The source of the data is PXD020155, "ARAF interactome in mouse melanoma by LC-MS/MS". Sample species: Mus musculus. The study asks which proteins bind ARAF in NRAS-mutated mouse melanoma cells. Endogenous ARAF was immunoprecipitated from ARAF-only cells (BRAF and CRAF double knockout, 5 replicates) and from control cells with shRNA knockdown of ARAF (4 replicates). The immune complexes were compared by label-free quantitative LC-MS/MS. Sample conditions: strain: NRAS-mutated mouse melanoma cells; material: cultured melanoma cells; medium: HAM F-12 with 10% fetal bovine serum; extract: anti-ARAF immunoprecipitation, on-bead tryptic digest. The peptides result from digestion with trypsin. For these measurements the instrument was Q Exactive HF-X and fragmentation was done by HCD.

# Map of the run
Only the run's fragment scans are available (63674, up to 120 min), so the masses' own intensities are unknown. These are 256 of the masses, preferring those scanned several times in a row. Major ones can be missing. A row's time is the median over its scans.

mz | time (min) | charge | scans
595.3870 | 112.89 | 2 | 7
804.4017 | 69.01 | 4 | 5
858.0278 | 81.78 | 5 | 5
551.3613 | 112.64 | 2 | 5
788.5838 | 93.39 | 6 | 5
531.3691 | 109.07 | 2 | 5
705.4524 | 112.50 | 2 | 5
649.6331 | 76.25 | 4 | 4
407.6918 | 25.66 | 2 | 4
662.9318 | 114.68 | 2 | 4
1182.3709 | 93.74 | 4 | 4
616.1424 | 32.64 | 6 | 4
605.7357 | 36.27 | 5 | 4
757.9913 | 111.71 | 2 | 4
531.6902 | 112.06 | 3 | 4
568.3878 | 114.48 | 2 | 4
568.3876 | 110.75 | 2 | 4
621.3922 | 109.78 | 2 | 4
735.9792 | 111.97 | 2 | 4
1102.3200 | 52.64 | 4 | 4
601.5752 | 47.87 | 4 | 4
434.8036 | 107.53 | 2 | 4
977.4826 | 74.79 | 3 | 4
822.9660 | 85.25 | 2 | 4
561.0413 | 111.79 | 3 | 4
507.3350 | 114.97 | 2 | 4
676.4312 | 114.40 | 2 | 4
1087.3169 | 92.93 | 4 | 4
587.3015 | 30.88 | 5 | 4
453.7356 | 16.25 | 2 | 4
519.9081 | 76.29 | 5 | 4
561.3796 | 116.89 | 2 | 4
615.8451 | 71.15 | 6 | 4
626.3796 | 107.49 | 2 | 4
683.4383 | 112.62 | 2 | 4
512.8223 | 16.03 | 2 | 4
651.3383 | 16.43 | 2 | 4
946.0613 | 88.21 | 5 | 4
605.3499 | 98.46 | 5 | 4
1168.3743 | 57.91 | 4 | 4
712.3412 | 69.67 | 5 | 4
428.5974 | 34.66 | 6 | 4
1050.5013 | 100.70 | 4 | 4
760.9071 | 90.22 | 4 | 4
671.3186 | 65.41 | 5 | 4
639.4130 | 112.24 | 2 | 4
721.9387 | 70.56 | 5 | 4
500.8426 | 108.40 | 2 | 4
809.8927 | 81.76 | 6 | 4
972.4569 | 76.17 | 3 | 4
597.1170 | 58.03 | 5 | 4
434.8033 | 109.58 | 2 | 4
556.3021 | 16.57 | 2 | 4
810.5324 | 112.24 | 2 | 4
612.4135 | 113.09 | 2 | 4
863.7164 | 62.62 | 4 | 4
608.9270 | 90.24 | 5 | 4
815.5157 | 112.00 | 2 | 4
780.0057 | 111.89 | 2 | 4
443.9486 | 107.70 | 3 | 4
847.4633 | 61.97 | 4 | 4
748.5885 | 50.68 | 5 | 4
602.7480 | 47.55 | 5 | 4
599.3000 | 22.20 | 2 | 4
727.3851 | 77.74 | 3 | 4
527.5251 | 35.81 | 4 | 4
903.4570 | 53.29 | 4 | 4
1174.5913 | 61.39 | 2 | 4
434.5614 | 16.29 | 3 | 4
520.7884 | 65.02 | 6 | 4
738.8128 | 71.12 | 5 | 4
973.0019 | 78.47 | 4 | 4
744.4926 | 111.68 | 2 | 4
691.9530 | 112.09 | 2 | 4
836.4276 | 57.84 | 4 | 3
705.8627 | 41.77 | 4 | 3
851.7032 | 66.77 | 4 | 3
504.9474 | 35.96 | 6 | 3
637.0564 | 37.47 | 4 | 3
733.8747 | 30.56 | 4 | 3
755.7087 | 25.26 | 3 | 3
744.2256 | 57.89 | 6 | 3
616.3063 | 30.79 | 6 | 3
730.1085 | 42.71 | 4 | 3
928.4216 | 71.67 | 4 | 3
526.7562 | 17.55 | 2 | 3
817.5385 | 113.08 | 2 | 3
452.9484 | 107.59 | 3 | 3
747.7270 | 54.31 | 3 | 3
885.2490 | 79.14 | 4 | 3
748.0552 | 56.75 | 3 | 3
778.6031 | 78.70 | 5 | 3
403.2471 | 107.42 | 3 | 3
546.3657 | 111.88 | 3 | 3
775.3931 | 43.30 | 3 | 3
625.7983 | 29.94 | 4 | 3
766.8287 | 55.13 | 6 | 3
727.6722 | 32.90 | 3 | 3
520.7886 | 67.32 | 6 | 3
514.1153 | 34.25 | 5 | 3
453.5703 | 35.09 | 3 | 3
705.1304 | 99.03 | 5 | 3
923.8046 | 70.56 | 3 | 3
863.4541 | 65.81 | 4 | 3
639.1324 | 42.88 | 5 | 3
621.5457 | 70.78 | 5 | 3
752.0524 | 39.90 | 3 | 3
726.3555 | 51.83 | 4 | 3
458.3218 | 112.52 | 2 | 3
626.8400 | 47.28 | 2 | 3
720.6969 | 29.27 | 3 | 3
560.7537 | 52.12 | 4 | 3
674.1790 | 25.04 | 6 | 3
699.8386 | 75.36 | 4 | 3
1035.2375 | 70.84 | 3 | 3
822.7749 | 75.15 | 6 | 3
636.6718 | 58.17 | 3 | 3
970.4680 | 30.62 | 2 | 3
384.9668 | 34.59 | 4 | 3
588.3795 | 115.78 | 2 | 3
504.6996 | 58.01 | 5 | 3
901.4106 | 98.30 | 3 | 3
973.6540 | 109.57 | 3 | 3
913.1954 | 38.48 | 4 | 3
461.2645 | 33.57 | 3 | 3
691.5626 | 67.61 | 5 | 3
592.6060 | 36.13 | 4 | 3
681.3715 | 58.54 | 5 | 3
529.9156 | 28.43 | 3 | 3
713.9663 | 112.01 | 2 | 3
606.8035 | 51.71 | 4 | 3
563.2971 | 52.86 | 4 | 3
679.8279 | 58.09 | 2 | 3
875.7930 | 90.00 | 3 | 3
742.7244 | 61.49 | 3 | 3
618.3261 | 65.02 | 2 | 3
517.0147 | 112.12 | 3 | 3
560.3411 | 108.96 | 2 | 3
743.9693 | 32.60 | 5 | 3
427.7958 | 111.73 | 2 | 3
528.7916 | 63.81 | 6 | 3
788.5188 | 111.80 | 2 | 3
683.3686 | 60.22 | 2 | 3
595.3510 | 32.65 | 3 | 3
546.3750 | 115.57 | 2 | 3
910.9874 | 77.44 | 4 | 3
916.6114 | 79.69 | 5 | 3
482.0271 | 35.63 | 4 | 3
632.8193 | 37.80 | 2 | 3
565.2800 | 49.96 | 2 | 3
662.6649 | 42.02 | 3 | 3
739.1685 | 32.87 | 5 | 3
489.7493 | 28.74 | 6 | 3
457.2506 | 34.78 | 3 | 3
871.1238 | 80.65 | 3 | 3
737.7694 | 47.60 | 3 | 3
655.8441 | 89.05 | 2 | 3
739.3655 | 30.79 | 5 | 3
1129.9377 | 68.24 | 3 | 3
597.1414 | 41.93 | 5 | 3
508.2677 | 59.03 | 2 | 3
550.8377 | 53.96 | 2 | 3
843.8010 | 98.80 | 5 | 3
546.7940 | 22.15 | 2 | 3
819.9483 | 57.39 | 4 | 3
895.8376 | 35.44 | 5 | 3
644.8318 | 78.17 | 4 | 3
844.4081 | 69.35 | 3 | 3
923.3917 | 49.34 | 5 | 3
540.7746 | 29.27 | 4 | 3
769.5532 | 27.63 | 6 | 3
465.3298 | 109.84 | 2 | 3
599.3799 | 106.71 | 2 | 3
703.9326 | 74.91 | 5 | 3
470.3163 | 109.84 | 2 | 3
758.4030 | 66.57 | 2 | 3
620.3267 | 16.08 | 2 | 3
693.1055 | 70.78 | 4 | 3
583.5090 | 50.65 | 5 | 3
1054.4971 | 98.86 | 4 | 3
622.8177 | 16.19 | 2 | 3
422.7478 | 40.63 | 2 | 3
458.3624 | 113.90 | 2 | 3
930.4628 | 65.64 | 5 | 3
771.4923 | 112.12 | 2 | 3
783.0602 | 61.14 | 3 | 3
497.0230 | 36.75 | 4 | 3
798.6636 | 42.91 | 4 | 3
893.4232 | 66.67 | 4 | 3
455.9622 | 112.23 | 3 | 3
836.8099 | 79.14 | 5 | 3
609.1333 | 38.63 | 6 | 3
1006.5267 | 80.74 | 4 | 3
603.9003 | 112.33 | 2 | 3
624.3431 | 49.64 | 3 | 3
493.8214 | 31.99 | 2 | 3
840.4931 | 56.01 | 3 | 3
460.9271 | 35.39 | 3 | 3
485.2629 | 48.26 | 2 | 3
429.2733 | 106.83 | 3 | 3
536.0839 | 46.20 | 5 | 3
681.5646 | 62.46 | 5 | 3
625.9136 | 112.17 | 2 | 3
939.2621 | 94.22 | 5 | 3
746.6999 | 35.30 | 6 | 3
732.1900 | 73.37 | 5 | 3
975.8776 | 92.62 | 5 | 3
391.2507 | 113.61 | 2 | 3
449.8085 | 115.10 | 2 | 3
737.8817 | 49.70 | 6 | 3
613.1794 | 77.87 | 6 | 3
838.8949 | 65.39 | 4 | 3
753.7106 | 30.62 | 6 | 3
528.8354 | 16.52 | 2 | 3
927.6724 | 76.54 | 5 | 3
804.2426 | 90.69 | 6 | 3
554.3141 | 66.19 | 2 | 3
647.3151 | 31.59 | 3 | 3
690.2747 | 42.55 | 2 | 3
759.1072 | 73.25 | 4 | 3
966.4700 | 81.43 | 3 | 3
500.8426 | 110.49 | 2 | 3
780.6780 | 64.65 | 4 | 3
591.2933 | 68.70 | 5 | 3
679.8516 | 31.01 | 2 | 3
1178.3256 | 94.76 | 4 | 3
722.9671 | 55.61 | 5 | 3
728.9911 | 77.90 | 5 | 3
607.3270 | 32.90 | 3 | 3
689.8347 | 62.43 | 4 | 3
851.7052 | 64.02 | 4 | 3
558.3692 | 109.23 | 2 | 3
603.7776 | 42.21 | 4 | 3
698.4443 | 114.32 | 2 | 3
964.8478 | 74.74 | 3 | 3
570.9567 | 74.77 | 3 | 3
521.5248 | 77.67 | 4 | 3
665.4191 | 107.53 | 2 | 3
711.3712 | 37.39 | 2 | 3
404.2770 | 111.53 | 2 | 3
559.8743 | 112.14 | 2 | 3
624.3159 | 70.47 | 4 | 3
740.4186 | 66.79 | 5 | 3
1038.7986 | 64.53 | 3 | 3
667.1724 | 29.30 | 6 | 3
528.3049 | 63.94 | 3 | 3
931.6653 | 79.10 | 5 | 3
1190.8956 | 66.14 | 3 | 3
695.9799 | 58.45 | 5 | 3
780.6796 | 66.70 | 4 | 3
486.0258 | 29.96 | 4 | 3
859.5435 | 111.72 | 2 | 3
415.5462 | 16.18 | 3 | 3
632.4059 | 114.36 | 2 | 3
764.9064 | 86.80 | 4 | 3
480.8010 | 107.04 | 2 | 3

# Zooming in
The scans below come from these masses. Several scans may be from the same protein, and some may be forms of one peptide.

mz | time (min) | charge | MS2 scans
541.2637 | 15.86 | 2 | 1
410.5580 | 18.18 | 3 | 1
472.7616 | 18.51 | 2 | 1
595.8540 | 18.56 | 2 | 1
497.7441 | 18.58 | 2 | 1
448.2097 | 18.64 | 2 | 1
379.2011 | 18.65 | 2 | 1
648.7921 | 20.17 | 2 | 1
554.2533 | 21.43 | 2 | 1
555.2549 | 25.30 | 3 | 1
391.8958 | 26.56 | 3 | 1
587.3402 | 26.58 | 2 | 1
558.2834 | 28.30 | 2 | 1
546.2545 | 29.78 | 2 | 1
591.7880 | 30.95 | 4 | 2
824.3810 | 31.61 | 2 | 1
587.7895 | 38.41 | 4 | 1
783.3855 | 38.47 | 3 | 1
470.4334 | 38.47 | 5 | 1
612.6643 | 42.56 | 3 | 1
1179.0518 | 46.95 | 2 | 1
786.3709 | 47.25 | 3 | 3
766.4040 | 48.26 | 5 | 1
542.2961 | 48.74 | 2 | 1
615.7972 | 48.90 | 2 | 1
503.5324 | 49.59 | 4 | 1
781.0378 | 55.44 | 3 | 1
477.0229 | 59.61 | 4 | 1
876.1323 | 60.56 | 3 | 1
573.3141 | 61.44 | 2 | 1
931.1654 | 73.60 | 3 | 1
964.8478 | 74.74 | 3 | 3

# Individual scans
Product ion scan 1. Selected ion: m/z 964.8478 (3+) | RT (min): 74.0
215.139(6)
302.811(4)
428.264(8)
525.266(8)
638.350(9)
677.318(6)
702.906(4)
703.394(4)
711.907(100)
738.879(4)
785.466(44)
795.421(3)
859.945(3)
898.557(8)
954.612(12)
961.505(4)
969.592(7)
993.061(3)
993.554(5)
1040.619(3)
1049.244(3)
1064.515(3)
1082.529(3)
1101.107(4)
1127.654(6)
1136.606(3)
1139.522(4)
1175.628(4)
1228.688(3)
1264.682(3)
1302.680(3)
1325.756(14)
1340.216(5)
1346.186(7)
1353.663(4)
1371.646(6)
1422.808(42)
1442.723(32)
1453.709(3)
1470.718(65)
Shortlist:
1) TLSSPSNRPSGEASVPPTSAALPFLPVGR, strong, 90%
From: Ataxin-2-like protein (Atxn2l, Q7TQH0)
Peak identities: 215.14: b2; 428.26: y4; 525.27: internal PPTSAA; 677.32: b14-H2O++; 702.91: y14-H2O++; 703.39: y14-NH3++; 711.91: y14++; 785.47: y7; 898.56: y8; 969.59: y9; 1040.62: y10; 1127.65: y11; 1325.76: y13; 1371.65: b14; 1422.81: y14; 1442.72: a15; 1470.72: b15

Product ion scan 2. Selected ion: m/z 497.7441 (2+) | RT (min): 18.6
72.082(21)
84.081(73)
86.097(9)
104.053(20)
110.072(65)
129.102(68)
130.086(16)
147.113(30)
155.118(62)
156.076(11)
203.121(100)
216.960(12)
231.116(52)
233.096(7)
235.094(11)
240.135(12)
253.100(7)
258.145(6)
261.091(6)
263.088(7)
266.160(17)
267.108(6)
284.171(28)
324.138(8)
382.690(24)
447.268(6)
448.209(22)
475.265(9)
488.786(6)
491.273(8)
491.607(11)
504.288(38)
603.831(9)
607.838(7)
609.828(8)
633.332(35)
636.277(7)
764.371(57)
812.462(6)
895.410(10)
Shortlist:
1) VMMEGGRSK, very strong, 99%
From: Polyadenylate-binding protein 1 (Pabpc1, P29341)
Peak identities: 72.08: Imm-V; 84.08: Imm-K-NH3; 104.05: Imm-M; 129.10: y1-H2O; 130.09: y1-NH3; 147.11: y1; 203.12: a2; 231.12: b2; 233.10: internal ME-CO; 235.09: internal MM-CO; 261.09: internal ME; 263.09: internal MM; 382.69: y7++; 447.27: y4; 448.21: y8++; 504.29: y5; 633.33: y6; 764.37: y7; 895.41: y8

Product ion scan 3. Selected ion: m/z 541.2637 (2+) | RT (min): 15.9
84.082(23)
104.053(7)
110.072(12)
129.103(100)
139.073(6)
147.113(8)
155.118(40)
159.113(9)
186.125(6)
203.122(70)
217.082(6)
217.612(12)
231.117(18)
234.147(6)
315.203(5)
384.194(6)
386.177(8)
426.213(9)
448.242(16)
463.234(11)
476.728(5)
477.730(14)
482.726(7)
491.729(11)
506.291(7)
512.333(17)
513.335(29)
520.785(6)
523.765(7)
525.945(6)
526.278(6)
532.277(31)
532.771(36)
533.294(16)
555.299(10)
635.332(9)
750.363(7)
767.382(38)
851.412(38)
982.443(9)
Shortlist:
1) VMTDESGKSK, very strong, 99%
From: Polyadenylate-binding protein 1 (Pabpc1, P29341)
Peak identities: 84.08: Imm-K-NH3; 104.05: Imm-M; 129.10: y1-H2O; 147.11: y1; 203.12: a2; 231.12: b2; 234.15: y2; 426.21: y8++; 482.73: y9-H2O++; 491.73: y9++; 506.29: y5; 635.33: y6; 750.36: y7; 851.41: y8; 982.44: y9

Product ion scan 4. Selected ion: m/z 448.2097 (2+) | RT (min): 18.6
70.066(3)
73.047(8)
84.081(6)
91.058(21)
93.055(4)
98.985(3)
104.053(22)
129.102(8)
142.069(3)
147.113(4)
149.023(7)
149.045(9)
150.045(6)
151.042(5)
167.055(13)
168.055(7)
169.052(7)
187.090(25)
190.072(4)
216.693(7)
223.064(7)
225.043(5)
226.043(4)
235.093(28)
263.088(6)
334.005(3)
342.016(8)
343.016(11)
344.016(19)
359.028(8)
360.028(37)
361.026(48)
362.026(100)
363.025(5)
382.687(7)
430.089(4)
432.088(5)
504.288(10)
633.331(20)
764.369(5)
Relative to scan 2, this peptide measures about 99.07 Da lighter. Recurring here: scan 2's y1, y5, y6, y7 and y7++.
Shortlist:
1) MMEGGRSK, moderate, 75%
2) something else, very weak, 25%
From: Polyadenylate-binding protein 1 (Pabpc1, P29341), if the peptide is right
Peak identities: 84.08: Imm-K-NH3; 104.05: Imm-M; 129.10: y1-H2O; 147.11: y1; 235.09: a2; 263.09: b2; 382.69: y7++; 504.29: y5; 633.33: y6; 764.37: y7

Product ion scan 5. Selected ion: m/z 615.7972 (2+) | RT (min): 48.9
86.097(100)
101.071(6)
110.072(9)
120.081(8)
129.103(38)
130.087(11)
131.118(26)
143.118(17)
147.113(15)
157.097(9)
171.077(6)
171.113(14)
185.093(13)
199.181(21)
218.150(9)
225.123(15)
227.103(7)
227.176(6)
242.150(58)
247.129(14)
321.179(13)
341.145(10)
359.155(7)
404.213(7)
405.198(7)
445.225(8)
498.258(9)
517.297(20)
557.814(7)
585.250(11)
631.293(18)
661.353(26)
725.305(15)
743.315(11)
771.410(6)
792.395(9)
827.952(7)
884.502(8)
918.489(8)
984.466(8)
Shortlist:
1) LQPSSSPETGLD, moderate, 70%
2) something else, very weak, 30%
From: Ataxin-2-like protein (Atxn2l, Q7TQH0), if the peptide is right
Peak identities: 86.10: Imm-L/I; 101.07: Imm-Q; 225.12: b2-NH3; 242.15: b2; 247.13: y2; 359.16: internal PSSS; 405.20: y4; 498.26: internal PETGL; 585.25: internal PSSSPE; 631.29: y6; 984.47: b10

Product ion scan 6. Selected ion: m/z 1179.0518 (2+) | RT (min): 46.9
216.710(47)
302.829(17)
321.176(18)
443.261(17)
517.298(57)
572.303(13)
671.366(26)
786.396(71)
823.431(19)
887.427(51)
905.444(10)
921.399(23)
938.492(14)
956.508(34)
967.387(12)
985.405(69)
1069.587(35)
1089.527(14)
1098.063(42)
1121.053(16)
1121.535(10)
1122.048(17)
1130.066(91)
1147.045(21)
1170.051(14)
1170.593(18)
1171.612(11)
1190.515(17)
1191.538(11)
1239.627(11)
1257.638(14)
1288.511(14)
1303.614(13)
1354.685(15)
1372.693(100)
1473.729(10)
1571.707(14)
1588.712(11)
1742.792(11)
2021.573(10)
Shortlist:
1) GKEKEVDGLLTSDPM(+15.99)GS(+79.97)PVSSK, moderate, 75%
2) GKEKEVDGLLTSDP(+15.99)MGS(+79.97)PVSSK, very weak, 15%
Too few site-determining ions to place the modification firmly.
From: Ataxin-2-like protein (Atxn2l, Q7TQH0)
Peak identities (top candidate): 321.18: y3; 443.26: b4; 517.30: y5; 572.30: b5; 671.37: b6; 786.40: b7; 887.43: y9-H3PO4; 938.49: b9-H2O; 956.51: b9; 967.39: y9-H2O; 985.41: y9; 1069.59: b10; 1130.07: parent-H3PO4++; 1147.05: parent-CH4SO++; 1170.05: parent-H2O++; 1288.51: y12; 1303.61: y13-H3PO4; 1354.69: b13-H2O; 1372.69: b13; 1473.73: y15-H3PO4; 1571.71: y15

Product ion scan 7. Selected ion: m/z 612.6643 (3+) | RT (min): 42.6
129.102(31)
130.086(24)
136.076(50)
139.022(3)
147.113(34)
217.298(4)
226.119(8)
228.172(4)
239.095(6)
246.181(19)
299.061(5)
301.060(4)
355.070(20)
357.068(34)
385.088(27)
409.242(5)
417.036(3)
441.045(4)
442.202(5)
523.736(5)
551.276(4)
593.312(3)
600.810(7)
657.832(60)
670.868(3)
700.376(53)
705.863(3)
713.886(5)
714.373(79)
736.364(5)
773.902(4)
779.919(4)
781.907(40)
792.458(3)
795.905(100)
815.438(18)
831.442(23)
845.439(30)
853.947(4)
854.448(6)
Shortlist:
1) (-17.03)-QDRITRYQGVNLYVK, very strong, 99%
From: Polyadenylate-binding protein 1 (Pabpc1, P29341)
Peak identities: 129.10: y1-H2O; 130.09: y1-NH3; 136.08: Imm-Y; 147.11: y1; 228.17: y2-H2O; 246.18: y2; 409.24: y3; 551.28: b9++; 600.81: b10++; 657.83: b11++; 670.87: y11++; 705.86: b12-NH3++; 714.37: b12++; 792.46: y7; 795.91: b13++; 845.44: b14++

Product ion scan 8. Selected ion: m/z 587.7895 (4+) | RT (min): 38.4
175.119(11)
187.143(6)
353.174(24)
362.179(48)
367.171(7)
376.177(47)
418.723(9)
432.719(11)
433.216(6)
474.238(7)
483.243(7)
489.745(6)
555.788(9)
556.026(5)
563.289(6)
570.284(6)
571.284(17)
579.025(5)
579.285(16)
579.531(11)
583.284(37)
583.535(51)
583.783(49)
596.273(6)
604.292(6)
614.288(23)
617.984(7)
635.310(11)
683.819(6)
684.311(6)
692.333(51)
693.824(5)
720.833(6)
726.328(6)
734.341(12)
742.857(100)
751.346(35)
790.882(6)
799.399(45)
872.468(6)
Shortlist:
1) EERQAHLTNQYMQRMASVR, very strong, 99%
From: Polyadenylate-binding protein 1 (Pabpc1, P29341)
Peak identities: 175.12: y1; 367.17: b6-H2O++; 376.18: b6++; 432.72: b7++; 474.24: b8-H2O++; 483.24: b8++; 571.28: y9++; 583.28: parent-H2O++++; 583.54: parent-NH3++++; 583.78: parent-NH3++++ iso1; 596.27: b5-H2O; 604.29: b10++; 614.29: b5; 635.31: y10++; 683.82: y11-NH3++; 692.33: y11++; 734.34: y12-NH3++; 742.86: y12++; 751.35: b6; 790.88: y13-NH3++; 799.40: y13++

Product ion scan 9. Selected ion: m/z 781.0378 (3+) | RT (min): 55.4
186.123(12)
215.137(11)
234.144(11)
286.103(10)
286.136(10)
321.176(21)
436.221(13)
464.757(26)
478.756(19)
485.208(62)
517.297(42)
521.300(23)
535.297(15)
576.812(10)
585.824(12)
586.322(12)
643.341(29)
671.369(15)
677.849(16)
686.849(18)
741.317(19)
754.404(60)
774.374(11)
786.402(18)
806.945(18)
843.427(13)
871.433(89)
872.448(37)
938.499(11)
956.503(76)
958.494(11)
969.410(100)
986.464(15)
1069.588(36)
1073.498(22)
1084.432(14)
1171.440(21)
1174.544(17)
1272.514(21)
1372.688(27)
Shortlist:
1) GKEKEVDGLLTSDPMGS(+79.97)PVSSK, very strong, 98%
From: Ataxin-2-like protein (Atxn2l, Q7TQH0)
Peak identities: 186.12: b2; 215.14: internal LT; 234.14: y2; 321.18: y3; 436.22: y9-H3PO4++; 478.76: b9++; 485.21: y9++; 517.30: y5; 535.30: b10++; 576.81: b11-H2O++; 585.82: b11++; 586.32: y6-H3PO4; 643.34: y7-H3PO4; 671.37: b6; 677.85: b13-H2O++; 686.85: b13++; 741.32: y7; 774.37: y8-H3PO4; 786.40: b7; 843.43: b8; 871.43: y9-H3PO4; 938.50: b9-H2O; 956.50: b9; 969.41: y9; 986.46: y10-H3PO4; 1069.59: b10; 1073.50: y11-H3PO4; 1084.43: y10; 1174.54: y12-H3PO4; 1272.51: y12; 1372.69: b13

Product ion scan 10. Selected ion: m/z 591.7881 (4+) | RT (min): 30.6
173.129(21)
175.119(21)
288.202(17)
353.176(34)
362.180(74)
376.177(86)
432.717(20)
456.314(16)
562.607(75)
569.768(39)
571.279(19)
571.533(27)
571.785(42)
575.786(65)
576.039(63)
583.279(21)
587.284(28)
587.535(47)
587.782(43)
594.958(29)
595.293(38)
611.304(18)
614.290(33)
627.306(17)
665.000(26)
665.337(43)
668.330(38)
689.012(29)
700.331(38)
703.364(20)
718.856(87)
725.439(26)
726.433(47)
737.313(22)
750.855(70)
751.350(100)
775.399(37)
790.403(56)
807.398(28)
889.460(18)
Compared with scan 8, this peptide measures about 15.99 Da heavier. Recurring here: scan 8's b5, b6, b6++, b7++ and y1. Shifted by that mass, divided by the ion's charge: that scan's y11++ to 700.33, y12++ to 750.86, y13++ to 807.40.
Shortlist:
1) EERQAHLTNQYMQRM(+15.99)ASVR, weak, 50%
2) EERQAHLTNQYM(+15.99)QRMASVR, weak, 40%
Too few site-determining ions to place the modification firmly.
From: Polyadenylate-binding protein 1 (Pabpc1, P29341)
Peak identities (top candidate): 175.12: y1; 376.18: b6++; 432.72: b7++; 575.79: parent-CH4SO++++; 576.04: parent-CH4SO++++ iso1; 587.28: parent-H2O++++; 587.54: parent-NH3++++; 587.78: parent-NH3++++ iso1; 595.29: b10-H2O++; 614.29: b5; 668.33: y11-CH4SO++; 700.33: y11++; 718.86: y12-CH4SO++; 750.86: y12++; 751.35: b6; 775.40: y13-CH4SO++; 807.40: y13++

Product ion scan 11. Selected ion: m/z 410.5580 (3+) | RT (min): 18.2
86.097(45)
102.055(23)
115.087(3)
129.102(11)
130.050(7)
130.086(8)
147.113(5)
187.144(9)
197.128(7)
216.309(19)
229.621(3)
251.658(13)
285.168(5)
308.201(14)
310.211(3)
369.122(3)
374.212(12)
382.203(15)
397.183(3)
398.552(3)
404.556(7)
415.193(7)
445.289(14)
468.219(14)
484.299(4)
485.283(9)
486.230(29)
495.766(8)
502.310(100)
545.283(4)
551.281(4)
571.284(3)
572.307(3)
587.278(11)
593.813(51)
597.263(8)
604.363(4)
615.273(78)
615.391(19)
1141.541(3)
Shortlist:
1) EREAELGARAK, very strong, 99%
From: Polyadenylate-binding protein 1 (Pabpc1, P29341)
Peak identities: 86.10: Imm-L/I; 102.06: a1; 129.10: y1-H2O; 130.09: y1-NH3; 147.11: y1; 251.66: y5++; 285.17: internal GAR; 308.20: y6++; 397.18: b3-H2O; 404.56: parent-H2O+++; 415.19: b3; 445.29: y4; 468.22: b4-H2O; 485.28: y5-NH3; 486.23: b4; 502.31: y5; 587.28: a5; 597.26: b5-H2O; 615.27: b5; 615.39: y6

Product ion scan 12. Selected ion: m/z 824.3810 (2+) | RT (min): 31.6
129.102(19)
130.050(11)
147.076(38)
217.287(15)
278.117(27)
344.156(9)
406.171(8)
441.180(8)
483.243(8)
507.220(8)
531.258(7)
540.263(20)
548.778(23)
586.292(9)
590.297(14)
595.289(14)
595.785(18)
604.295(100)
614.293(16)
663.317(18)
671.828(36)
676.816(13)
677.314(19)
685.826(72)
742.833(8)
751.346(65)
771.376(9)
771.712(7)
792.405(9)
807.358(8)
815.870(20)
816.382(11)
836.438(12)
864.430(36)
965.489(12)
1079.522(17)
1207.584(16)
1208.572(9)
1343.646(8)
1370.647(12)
Against scan 8, the neutral mass is about 700.38 Da lighter. Shared peaks include scan 8's b5, b6, b8++ and b10++.
Shortlist:
1) EERQAHLTNQYMQ, very strong, 99%
From: Polyadenylate-binding protein 1 (Pabpc1, P29341)
Peak identities: 130.05: y1-NH3; 147.08: y1; 278.12: y2; 344.16: internal TNQ; 406.17: internal NQY; 441.18: y3; 483.24: b8++; 507.22: internal TNQY; 531.26: b9-H2O++; 540.26: b9++; 586.29: a5; 595.29: b10-H2O++; 595.79: b10-NH3++; 604.30: b10++; 614.29: b5; 676.82: b11-H2O++; 677.31: b11-NH3++; 685.83: b11++; 742.83: b12-NH3++; 751.35: b6; 815.87: parent-NH3++; 836.44: a7; 864.43: b7; 965.49: b8; 1079.52: b9; 1207.58: b10; 1370.65: b11

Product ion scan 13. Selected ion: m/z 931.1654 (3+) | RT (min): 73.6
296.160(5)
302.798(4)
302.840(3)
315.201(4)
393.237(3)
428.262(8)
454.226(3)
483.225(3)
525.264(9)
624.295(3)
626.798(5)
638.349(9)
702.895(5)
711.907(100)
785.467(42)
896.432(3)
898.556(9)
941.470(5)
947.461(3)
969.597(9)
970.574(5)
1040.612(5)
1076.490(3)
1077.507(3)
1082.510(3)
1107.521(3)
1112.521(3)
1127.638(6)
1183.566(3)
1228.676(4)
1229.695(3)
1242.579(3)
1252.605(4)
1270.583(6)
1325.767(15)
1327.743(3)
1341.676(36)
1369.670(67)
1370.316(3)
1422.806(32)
Relative to scan 1, the neutral mass is about 101.05 Da lighter. The peaks in common include that scan's y7, y8, y9, y10, y11, y13, y14 and y14++. Shifted by that mass: scan 1's b14 to 1270.58 (b13 here), b15 to 1369.67 (b14 here).
Shortlist:
1) LSSPSNRPSGEASVPPTSAALPFLPVGR, strong, 90%
From: Ataxin-2-like protein (Atxn2l, Q7TQH0)
Peak identities: 296.16: internal PPT; 393.24: y7++; 428.26: y4; 454.23: b5-H2O; 525.26: internal PPTSAA; 626.80: b13-H2O++; 702.90: y14-H2O++; 711.91: y14++; 785.47: y7; 898.56: y8; 947.46: b20++; 969.60: y9; 1040.61: y10; 1112.52: b11; 1127.64: y11; 1183.57: b12; 1252.61: b13-H2O; 1270.58: b13; 1325.77: y13; 1341.68: a14; 1369.67: b14; 1422.81: y14

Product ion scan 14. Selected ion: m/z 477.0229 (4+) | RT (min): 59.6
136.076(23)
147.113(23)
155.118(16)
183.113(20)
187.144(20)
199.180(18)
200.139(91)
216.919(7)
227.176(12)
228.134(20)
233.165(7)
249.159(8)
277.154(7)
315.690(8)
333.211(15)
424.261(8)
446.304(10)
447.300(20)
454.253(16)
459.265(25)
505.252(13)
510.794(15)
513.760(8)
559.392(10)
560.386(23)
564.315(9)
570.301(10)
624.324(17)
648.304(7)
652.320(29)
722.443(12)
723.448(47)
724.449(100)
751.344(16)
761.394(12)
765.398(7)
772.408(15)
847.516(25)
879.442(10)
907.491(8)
Shortlist:
1) TLRTWNLIEGRSAFIK, strong, 90%
From: p21-activated protein kinase-interacting protein 1 (Pak1ip1, Q9DCE5)
Peak identities: 147.11: y1; 187.14: a2; 228.13: b4-NH3++; 454.25: y8++; 510.79: y9++; 564.32: b9++; 772.41: b6; 907.49: y8
Probable co-eluting peptide: SRGFGFILFKDSSSVEK [z=4] - 505.25: b5; 652.32: b6; 751.34: y7; 765.40: b7; 879.44: y8

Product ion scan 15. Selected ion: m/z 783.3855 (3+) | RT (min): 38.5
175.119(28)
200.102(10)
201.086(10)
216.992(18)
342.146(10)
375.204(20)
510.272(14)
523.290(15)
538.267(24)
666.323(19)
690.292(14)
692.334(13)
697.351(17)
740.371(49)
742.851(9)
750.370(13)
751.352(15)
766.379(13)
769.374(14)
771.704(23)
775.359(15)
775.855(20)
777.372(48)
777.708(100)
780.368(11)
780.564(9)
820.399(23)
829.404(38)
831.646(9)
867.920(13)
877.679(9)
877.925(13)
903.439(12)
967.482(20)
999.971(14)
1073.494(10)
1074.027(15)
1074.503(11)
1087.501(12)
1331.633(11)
Same neutral mass as scan 8, at another charge and at about the same time. The peaks in common include scan 8's b6, y1, y11++ and y12++.
Shortlist:
1) EERQAHLTNQYMQRMASVR, strong, 90%
From: Polyadenylate-binding protein 1 (Pabpc1, P29341)
Peak identities: 175.12: y1; 692.33: y11++; 697.35: y17+++; 742.85: y12++; 751.35: b6; 777.37: parent-H2O+++; 777.71: parent-NH3+++; 867.92: y14++; 903.44: y15++; 967.48: y16++; 1087.50: b18++

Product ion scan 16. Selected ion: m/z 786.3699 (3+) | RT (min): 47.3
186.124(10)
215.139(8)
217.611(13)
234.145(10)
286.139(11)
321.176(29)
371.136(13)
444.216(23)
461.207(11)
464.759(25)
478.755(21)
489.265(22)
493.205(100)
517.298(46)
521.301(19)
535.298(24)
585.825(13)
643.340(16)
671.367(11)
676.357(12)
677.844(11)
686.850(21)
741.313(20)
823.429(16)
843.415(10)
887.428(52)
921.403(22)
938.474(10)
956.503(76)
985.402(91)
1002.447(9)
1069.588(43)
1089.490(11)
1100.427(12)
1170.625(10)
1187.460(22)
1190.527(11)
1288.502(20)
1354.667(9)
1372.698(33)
Compared with scan 9, this peptide measures about 16.00 Da heavier. The peaks in common include that scan's b10++, b11++, b13, b13++, y2, y3, y5 and y7. Moved by the same mass, divided by the ion's charge: scan 9's y9 to 985.40, y9++ to 493.21, y10 to 1100.43, y12 to 1288.50.
Shortlist:
1) GKEKEVDGLLTSDPM(+15.99)GS(+79.97)PVSSK, weak, 60%
2) GKEKEVDGLLTSDP(+15.99)MGS(+79.97)PVSSK, very weak, 35%
Too few site-determining ions to place the modification firmly.
From: Ataxin-2-like protein (Atxn2l, Q7TQH0)
Peak identities (top candidate): 186.12: b2; 215.14: internal LT; 234.15: y2; 286.14: internal DGL; 321.18: y3; 444.22: y9-H3PO4++; 461.21: y9-CH4SO++; 478.76: b9++; 493.21: y9++; 517.30: y5; 535.30: b10++; 585.83: b11++; 643.34: y7-H3PO4; 671.37: b6; 677.84: b13-H2O++; 686.85: b13++; 741.31: y7; 843.42: b8; 887.43: y9-H3PO4; 921.40: y9-CH4SO; 956.50: b9; 985.40: y9; 1002.45: y10-H3PO4; 1069.59: b10; 1089.49: y11-H3PO4; 1100.43: y10; 1170.63: b11; 1187.46: y11; 1190.53: y12-H3PO4; 1288.50: y12; 1354.67: b13-H2O; 1372.70: b13

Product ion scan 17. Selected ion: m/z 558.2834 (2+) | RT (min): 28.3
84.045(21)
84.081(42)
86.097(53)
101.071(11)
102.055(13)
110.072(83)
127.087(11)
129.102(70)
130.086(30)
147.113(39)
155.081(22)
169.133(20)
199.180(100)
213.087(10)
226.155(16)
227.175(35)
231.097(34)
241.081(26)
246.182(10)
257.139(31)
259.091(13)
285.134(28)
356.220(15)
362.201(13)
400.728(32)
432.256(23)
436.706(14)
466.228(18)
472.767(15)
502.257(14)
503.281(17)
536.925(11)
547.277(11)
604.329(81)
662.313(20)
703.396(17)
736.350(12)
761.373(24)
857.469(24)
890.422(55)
Shortlist:
1) EEGPVTEQVK, very strong, 99%
From: Ataxin-2-like protein (Atxn2l, Q7TQH0)
Peak identities: 84.05: Imm-E-H2O; 84.08: Imm-K-NH3; 101.07: Imm-Q; 102.06: a1; 129.10: y1-H2O; 130.09: y1-NH3; 147.11: y1; 231.10: a2; 241.08: b2-H2O; 246.18: y2; 259.09: b2; 400.73: y7++; 503.28: y4; 604.33: y5; 703.40: y6; 857.47: y8
Probable co-eluting peptide: LIEVDDERK [z=2] - 227.18: b2; 356.22: b3; 432.26: y3; 662.31: y5; 761.37: y6; 890.42: y7

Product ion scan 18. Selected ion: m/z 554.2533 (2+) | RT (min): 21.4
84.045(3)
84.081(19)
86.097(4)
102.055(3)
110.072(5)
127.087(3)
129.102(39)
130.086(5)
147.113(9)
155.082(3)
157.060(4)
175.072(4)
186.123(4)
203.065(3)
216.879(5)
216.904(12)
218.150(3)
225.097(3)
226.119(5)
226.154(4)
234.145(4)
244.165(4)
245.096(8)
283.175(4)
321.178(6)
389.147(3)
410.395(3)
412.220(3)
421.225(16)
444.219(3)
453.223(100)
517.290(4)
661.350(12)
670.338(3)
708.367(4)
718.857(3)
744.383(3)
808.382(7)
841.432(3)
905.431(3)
Relative to scan 9, this peptide measures about 1233.60 Da lighter. Recurring here: that scan's y2, y3 and y5.
Shortlist:
1) SDPM(+15.99)GSPVSSK, very strong, 98%
From: Ataxin-2-like protein (Atxn2l, Q7TQH0)
Peak identities: 84.08: Imm-K-NH3; 129.10: y1-H2O; 130.09: y1-NH3; 147.11: y1; 175.07: a2; 203.07: b2; 234.15: y2; 245.10: internal PM(+15.99); 321.18: y3; 389.15: internal PM(+15.99)GS; 421.23: y9-CH4SO++; 444.22: y9-H2O++; 453.22: y9++; 517.29: y5; 661.35: y7; 744.38: y8-CH4SO; 808.38: y8; 905.43: y9

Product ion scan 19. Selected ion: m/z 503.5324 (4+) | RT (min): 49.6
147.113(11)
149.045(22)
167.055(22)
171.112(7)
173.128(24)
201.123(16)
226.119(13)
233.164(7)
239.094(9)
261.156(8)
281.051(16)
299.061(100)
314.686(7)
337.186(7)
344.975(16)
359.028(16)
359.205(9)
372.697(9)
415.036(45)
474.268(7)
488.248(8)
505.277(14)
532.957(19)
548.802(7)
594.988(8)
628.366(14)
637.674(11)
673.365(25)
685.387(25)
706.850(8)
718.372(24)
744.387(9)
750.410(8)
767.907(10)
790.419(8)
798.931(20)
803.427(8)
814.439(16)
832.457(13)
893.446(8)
Shortlist:
1) LSLTPTDVKELPTKEPSR, strong, 90%
From: Ataxin-2-like protein (Atxn2l, Q7TQH0)
Peak identities: 173.13: a2; 201.12: b2; 359.21: y3; 488.25: y4; 532.96: y14+++; 750.41: y13++; 790.42: y14-NH3++; 798.93: y14++; 814.44: y7

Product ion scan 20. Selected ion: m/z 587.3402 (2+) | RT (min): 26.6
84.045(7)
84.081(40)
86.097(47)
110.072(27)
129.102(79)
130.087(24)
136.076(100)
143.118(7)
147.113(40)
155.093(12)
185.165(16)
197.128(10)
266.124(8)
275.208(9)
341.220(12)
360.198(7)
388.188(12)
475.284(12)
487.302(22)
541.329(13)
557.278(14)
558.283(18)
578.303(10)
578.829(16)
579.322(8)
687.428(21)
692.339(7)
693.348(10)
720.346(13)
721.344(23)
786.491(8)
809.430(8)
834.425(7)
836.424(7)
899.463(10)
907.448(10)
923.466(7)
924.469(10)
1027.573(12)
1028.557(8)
Shortlist:
1) (-17.03)-QIYVGRAQKK, very strong, 99%
From: Polyadenylate-binding protein 1 (Pabpc1, P29341)
Peak identities: 84.05: a1; 84.08: Imm-K-NH3; 86.10: Imm-L/I; 129.10: y1-H2O; 130.09: y1-NH3; 136.08: Imm-Y; 147.11: y1; 197.13: a2; 275.21: y2; 388.19: b3; 475.28: y8++; 578.83: parent-NH3++; 687.43: y6; 786.49: y7; 1027.57: b9

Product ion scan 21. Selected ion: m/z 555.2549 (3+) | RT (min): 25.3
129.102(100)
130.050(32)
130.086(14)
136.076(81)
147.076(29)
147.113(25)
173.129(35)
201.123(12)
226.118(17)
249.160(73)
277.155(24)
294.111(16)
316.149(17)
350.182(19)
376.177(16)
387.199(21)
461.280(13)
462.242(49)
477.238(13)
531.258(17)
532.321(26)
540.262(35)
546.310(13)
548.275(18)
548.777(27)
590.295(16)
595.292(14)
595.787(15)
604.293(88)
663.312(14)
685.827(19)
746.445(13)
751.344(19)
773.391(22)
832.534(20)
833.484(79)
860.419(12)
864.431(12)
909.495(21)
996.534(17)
Against scan 12, this peptide measures about 16.00 Da heavier. The peaks in common include scan 12's b6, b7, b9++, b10++, b11++ and y1. Moved by the same mass: scan 12's y2 to 294.11.
Shortlist:
1) EERQAHLTNQYM(+15.99)Q, very strong, 99%
From: Polyadenylate-binding protein 1 (Pabpc1, P29341)
Peak identities: 130.05: y1-NH3; 136.08: Imm-Y; 147.08: y1; 294.11: y2; 376.18: b6++; 387.20: a3; 531.26: b9-H2O++; 540.26: b9++; 595.29: b10-H2O++; 604.29: b10++; 685.83: b11++; 751.34: b6; 864.43: b7

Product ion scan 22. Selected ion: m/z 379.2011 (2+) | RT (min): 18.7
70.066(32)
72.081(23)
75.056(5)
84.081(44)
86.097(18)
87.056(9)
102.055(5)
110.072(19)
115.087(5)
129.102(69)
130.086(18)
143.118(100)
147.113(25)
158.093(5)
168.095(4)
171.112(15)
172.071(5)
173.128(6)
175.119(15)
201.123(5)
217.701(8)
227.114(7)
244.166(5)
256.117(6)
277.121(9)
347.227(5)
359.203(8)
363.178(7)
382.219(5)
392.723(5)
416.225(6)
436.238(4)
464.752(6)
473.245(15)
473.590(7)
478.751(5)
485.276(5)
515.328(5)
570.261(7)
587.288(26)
Shortlist:
1) GINGGPSR, very strong, 99%
From: Ataxin-2-like protein (Atxn2l, Q7TQH0)
Peak identities: 70.07: Imm-P; 86.10: Imm-L/I; 87.06: Imm-N; 143.12: a2; 158.09: y1-NH3; 171.11: b2; 172.07: internal NG; 175.12: y1; 359.20: y3; 416.23: y4; 473.25: y5; 570.26: y6-NH3; 587.29: y6

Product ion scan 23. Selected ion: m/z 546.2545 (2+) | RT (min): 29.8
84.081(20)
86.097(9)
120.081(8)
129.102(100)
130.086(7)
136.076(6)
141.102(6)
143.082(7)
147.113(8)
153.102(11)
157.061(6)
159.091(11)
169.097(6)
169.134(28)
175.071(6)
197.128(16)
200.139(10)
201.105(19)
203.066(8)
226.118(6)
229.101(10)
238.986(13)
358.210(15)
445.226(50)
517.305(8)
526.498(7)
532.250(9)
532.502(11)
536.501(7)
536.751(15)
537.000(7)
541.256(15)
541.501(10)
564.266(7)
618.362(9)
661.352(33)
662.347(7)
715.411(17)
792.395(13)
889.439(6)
Relative to scan 18, this peptide measures about 16.00 Da lighter. Shared peaks include that scan's b2, y1 and y7. Moved by the same mass, divided by the ion's charge: scan 18's y8 to 792.40, y9 to 889.44, y9++ to 445.23.
Shortlist:
1) SDPMGSPVSSK, very strong, 99%
From: Ataxin-2-like protein (Atxn2l, Q7TQH0)
Peak identities: 84.08: Imm-K-NH3; 129.10: y1-H2O; 130.09: y1-NH3; 147.11: y1; 175.07: a2; 203.07: b2; 445.23: y9++; 661.35: y7; 792.40: y8; 889.44: y9

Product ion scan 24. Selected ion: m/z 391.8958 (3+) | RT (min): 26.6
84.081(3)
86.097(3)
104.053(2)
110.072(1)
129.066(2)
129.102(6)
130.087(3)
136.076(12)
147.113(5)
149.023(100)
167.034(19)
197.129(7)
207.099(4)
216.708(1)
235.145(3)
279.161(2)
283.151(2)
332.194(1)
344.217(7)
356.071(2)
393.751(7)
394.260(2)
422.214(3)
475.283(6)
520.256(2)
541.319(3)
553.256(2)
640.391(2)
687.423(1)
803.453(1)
The same neutral mass as scan 20, at another charge and at about the same time. Recurring here: that scan's y1, y6 and y8++.
Shortlist:
1) (-17.03)-QIYVGRAQKK, strong, 90%
From: Polyadenylate-binding protein 1 (Pabpc1, P29341)
Peak identities: 84.08: Imm-K-NH3; 86.10: Imm-L/I; 129.10: y1-H2O; 130.09: y1-NH3; 136.08: Imm-Y; 147.11: y1; 197.13: a2; 344.22: y6++; 393.75: y7++; 475.28: y8++; 687.42: y6

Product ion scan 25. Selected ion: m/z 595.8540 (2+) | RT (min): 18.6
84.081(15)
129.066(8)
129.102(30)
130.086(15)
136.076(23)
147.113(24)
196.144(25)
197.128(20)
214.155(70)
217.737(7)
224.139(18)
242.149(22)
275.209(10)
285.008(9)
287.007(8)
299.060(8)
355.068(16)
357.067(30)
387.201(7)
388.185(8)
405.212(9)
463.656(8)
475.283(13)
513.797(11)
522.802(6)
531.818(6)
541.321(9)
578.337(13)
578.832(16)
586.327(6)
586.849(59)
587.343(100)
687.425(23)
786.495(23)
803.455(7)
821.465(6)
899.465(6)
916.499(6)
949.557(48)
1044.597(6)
Relative to scan 20, this peptide measures about 17.03 Da heavier. The peaks in common include scan 20's y1, y2, y6, y7 and y8++. Shifted by that mass: scan 20's b3 to 405.21, b9 to 1044.60.
Shortlist:
1) QIYVGRAQKK, very strong, 99%
From: Polyadenylate-binding protein 1 (Pabpc1, P29341)
Peak identities: 84.08: Imm-K-NH3; 129.10: y1-H2O; 130.09: y1-NH3; 136.08: Imm-Y; 147.11: y1; 214.16: a2; 224.14: b2-H2O; 242.15: b2; 275.21: y2; 387.20: b3-H2O; 388.19: b3-NH3; 405.21: b3; 475.28: y8++; 513.80: b9-H2O++; 522.80: b9++; 531.82: y9++; 586.85: parent-H2O++; 587.34: parent-NH3++; 687.43: y6; 786.50: y7; 899.47: b8-NH3; 916.50: b8; 949.56: y8; 1044.60: b9

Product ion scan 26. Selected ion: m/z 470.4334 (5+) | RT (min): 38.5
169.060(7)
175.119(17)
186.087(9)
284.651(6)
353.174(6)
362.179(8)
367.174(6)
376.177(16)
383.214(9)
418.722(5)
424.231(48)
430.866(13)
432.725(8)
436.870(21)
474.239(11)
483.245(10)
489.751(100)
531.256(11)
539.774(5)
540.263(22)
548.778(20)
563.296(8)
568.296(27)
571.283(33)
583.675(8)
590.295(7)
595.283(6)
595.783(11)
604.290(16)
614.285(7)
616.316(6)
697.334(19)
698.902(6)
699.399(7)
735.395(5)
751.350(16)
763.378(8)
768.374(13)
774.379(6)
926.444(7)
The same neutral mass as scan 8, at another charge and at about the same time. The peaks in common include that scan's b5, b6, b6++, b8++, b10++, y1 and y9++.
Shortlist:
1) EERQAHLTNQYMQRMASVR, very strong, 99%
From: Polyadenylate-binding protein 1 (Pabpc1, P29341)
Peak identities: 175.12: y1; 367.17: b6-H2O++; 376.18: b6++; 424.23: y7++; 474.24: b8-H2O++; 483.25: b8++; 489.75: y8++; 531.26: b9-H2O++; 540.26: b9++; 563.30: y5; 571.28: y9++; 595.28: b10-H2O++; 595.78: b10-NH3++; 604.29: b10++; 614.29: b5; 751.35: b6
Probable co-eluting peptide: ANFGSRPFAYAEGQAHR [z=4] - 186.09: b2; 383.21: y3; 568.30: y5; 697.33: y6; 768.37: y7

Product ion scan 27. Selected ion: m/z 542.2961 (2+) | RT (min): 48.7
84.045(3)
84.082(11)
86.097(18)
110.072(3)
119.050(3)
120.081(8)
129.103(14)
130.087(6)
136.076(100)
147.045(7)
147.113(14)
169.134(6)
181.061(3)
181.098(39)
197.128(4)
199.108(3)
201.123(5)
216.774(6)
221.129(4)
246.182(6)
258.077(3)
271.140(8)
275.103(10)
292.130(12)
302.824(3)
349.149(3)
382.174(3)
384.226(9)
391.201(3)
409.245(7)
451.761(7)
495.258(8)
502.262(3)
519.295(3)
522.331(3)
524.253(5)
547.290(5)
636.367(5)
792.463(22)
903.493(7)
Relative to scan 7, this peptide measures about 752.39 Da lighter. The peaks in common include that scan's y1, y2, y3 and y7.
Shortlist:
1) YQGVNLYVK, very strong, 99%
From: Polyadenylate-binding protein 1 (Pabpc1, P29341) (or a close relative)
Peak identities: 84.05: Imm-Q-NH3; 84.08: Imm-K-NH3; 86.10: Imm-L/I; 129.10: y1-H2O; 130.09: y1-NH3; 136.08: Imm-Y; 147.11: y1; 246.18: y2; 271.14: internal GVN; 275.10: b2-NH3; 292.13: b2; 349.15: b3; 384.23: internal GVNL; 391.20: internal NLY; 409.25: y3; 522.33: y4; 636.37: y5; 792.46: y7; 903.49: y8-NH3

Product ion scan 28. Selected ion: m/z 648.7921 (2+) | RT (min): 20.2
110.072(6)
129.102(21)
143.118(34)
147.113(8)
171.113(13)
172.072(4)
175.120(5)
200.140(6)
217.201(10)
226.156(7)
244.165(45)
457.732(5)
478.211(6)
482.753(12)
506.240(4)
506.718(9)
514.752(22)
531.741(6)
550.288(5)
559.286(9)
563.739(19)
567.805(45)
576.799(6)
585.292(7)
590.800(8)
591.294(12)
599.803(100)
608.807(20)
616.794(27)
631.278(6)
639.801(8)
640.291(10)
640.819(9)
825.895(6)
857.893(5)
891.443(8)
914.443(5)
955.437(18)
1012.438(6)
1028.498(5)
Shortlist:
1) GINGGPSRM(+15.99)S(+79.97)PK, moderate, 70%
2) GINGGP(+15.99)SRMS(+79.97)PK, very weak, 15%
3) GINGGPS(+79.97)RM(+15.99)SPK, very weak, 5%
Too few site-determining ions to place the modification firmly.
From: Ataxin-2-like protein (Atxn2l, Q7TQH0)
Peak identities (top candidate): 129.10: y1-H2O; 143.12: a2; 147.11: y1; 171.11: b2; 172.07: internal NG; 226.16: y2-H2O; 244.17: y2; 457.73: y9-H3PO4++; 478.21: y8++; 506.72: y9++; 514.75: y10-H3PO4++; 531.74: y10-CH4SO++; 563.74: y10++; 599.80: parent-H3PO4++; 616.79: parent-CH4SO++; 914.44: y9-H3PO4; 955.44: b10-H3PO4; 1028.50: y10-H3PO4

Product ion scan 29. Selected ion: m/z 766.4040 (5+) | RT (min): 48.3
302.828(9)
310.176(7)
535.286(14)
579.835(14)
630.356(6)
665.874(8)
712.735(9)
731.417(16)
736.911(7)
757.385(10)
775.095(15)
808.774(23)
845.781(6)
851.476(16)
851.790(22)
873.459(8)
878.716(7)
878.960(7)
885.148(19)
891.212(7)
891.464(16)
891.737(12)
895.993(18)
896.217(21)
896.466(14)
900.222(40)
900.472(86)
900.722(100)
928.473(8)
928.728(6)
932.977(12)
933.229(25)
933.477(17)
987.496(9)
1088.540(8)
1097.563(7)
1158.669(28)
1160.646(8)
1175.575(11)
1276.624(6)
Shortlist:
1) VMSTQRVANTSTQTMGPR(+28.03)PAAAAAAATPAVRTVPQYK, very weak, 30%
2) something else, moderate, 70%
From: Polyadenylate-binding protein 1 (Pabpc1, P29341), if the peptide is right
Peak identities: 310.18: y2; 535.29: y4; 579.84: y10++; 630.36: y11++; 665.87: y12++; 731.42: y22+++; 736.91: y14++; 775.10: y23+++; 808.77: y24+++; 851.48: y25+++; 873.46: b8; 885.15: y26+++; 987.50: b9; 1088.54: b10; 1158.67: y10; 1175.58: b11; 1276.62: b12

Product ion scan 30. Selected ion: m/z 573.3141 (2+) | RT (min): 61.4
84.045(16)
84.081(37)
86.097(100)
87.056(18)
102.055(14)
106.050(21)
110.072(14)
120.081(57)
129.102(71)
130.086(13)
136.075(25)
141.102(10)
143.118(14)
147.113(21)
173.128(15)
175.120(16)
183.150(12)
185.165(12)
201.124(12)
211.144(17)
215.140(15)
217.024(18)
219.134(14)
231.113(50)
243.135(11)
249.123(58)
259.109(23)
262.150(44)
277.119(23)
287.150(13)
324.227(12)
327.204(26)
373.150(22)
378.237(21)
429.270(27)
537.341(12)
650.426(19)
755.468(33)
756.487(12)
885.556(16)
Shortlist:
1) EFNPTKPLLS, very strong, 99%
From: Ataxin-2-like protein (Atxn2l, Q7TQH0)
Peak identities: 84.05: Imm-E-H2O; 84.08: Imm-K-NH3; 86.10: Imm-L/I; 87.06: Imm-N; 102.06: a1; 106.05: y1; 120.08: Imm-F; 183.15: internal PL-CO; 201.12: y2-H2O; 211.14: internal PL; 219.13: y2; 249.12: a2; 259.11: b2-H2O; 277.12: b2; 324.23: internal PLL; 327.20: internal PTK; 373.15: b3-H2O; 378.24: y7++; 429.27: y4; 537.34: internal PTKPL; 650.43: internal PTKPLL; 755.47: y7

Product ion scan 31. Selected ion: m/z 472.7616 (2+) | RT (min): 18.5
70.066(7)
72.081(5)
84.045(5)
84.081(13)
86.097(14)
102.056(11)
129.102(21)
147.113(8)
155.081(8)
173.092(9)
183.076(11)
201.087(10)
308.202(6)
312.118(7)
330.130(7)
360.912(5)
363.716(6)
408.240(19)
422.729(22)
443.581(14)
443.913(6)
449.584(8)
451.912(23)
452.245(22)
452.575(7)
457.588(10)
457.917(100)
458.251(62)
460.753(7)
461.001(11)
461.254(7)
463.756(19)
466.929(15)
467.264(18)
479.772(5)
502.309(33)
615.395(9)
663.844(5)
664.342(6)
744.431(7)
Relative to scan 11, the neutral mass is about 285.14 Da lighter. Shared peaks include that scan's y1, y5, y6 and y6++. Moved by the same mass: scan 11's b4 to 201.09 (b2 here), b5 to 330.13 (b3 here).
Shortlist:
1) EAELGARAK, very strong, 99%
From: Polyadenylate-binding protein 1 (Pabpc1, P29341)
Peak identities: 84.05: Imm-E-H2O; 84.08: Imm-K-NH3; 86.10: Imm-L/I; 102.06: a1; 129.10: y1-H2O; 147.11: y1; 173.09: a2; 183.08: b2-H2O; 201.09: b2; 308.20: y6++; 312.12: b3-H2O; 330.13: b3; 363.72: y7-H2O++; 408.24: y8++; 463.76: parent-H2O++; 502.31: y5; 615.40: y6; 744.43: y7

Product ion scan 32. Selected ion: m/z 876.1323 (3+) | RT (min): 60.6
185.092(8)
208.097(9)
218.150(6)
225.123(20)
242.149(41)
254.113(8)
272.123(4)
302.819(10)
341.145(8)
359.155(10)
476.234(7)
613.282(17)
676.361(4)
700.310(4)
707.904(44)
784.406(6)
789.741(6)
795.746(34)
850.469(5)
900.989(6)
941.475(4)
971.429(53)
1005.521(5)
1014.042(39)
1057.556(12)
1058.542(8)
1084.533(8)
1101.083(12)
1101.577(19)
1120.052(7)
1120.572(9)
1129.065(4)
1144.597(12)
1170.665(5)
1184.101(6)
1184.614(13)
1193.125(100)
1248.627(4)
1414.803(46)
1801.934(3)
Shortlist:
1) LQPSSSPETGLDPFPSRILKEEAK, strong, 90%
From: Ataxin-2-like protein (Atxn2l, Q7TQH0)
Peak identities: 185.09: internal PS; 218.15: y2; 225.12: b2-NH3; 242.15: b2; 254.11: internal PSS-H2O; 272.12: internal PSS; 359.16: internal PSSS; 476.23: y4; 613.28: internal PETGLD; 707.90: y12++; 795.75: y22+++; 850.47: y15++; 900.99: y16++; 1005.52: y18-NH3++; 1014.04: y18++; 1057.56: y19++; 1144.60: y21++; 1184.10: y22-H2O++; 1193.13: y22++; 1248.63: y23-NH3++; 1414.80: y12

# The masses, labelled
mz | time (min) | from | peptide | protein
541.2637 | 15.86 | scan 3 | VMTDESGKSK | Pabpc1
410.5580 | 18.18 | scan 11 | EREAELGARAK | Pabpc1
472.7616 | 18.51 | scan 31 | EAELGARAK | Pabpc1
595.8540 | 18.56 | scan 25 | QIYVGRAQKK | Pabpc1
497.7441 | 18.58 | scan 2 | VMMEGGRSK | Pabpc1
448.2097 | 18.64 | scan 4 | MMEGGRSK (uncertain) | Pabpc1, if the peptide is right
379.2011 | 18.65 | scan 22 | GINGGPSR | Atxn2l
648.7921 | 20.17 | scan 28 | GINGGPSRM(+15.99)S(+79.97)PK (site uncertain) | Atxn2l
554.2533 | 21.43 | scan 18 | SDPM(+15.99)GSPVSSK | Atxn2l
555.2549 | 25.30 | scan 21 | EERQAHLTNQYM(+15.99)Q | Pabpc1
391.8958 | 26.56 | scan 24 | (-17.03)-QIYVGRAQKK | Pabpc1
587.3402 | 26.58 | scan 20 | (-17.03)-QIYVGRAQKK | Pabpc1
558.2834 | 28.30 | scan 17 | EEGPVTEQVK | Atxn2l
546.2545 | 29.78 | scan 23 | SDPMGSPVSSK | Atxn2l
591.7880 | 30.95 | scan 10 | EERQAHLTNQYMQRM(+15.99)ASVR (site uncertain) | Pabpc1
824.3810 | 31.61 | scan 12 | EERQAHLTNQYMQ | Pabpc1
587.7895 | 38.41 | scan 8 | EERQAHLTNQYMQRMASVR | Pabpc1
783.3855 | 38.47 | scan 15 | EERQAHLTNQYMQRMASVR | Pabpc1
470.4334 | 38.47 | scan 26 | EERQAHLTNQYMQRMASVR | Pabpc1
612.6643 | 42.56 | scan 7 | (-17.03)-QDRITRYQGVNLYVK | Pabpc1
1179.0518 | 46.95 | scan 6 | GKEKEVDGLLTSDPM(+15.99)GS(+79.97)PVSSK (site uncertain) | Atxn2l
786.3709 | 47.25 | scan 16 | GKEKEVDGLLTSDPM(+15.99)GS(+79.97)PVSSK (site uncertain) | Atxn2l
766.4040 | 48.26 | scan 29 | VMSTQRVANTSTQTMGPR(+28.03)PAAAAAAATPAVRTVPQYK (only a guess) | Pabpc1, if the peptide is right
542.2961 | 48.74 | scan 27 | YQGVNLYVK | Pabpc1 (or a close relative)
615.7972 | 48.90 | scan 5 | LQPSSSPETGLD (uncertain) | Atxn2l, if the peptide is right
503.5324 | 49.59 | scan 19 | LSLTPTDVKELPTKEPSR | Atxn2l
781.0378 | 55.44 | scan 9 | GKEKEVDGLLTSDPMGS(+79.97)PVSSK | Atxn2l
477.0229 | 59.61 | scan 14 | TLRTWNLIEGRSAFIK | Pak1ip1
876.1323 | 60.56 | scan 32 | LQPSSSPETGLDPFPSRILKEEAK | Atxn2l
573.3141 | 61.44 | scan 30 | EFNPTKPLLS | Atxn2l
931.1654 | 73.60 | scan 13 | LSSPSNRPSGEASVPPTSAALPFLPVGR | Atxn2l
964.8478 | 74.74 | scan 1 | TLSSPSNRPSGEASVPPTSAALPFLPVGR | Atxn2l

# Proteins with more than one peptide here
- Scans 1, 6, 9, 13, 16, 17, 18, 19, 22, 23, 28, 30 and 32: 10 peptides of Ataxin-2-like protein (Atxn2l, Q7TQH0). These scans cover residues 398-409, 419-447, 502-519, 557-602, 649-658 and 668-677 of its 1049 residues. Scan 5 may belong here too.
- Scans 2, 3, 7, 8, 10, 11, 12, 15, 20, 21, 24, 25, 26, 27 and 31: 9 peptides of Polyadenylate-binding protein 1 (Pabpc1, P29341). These scans cover residues 178-188, 222-231, 260-269, 285-299, 325-333 and 372-390 of its 636 residues. 1 of the peptides could also come from a close relative. Scans 4 and 29 may belong here too.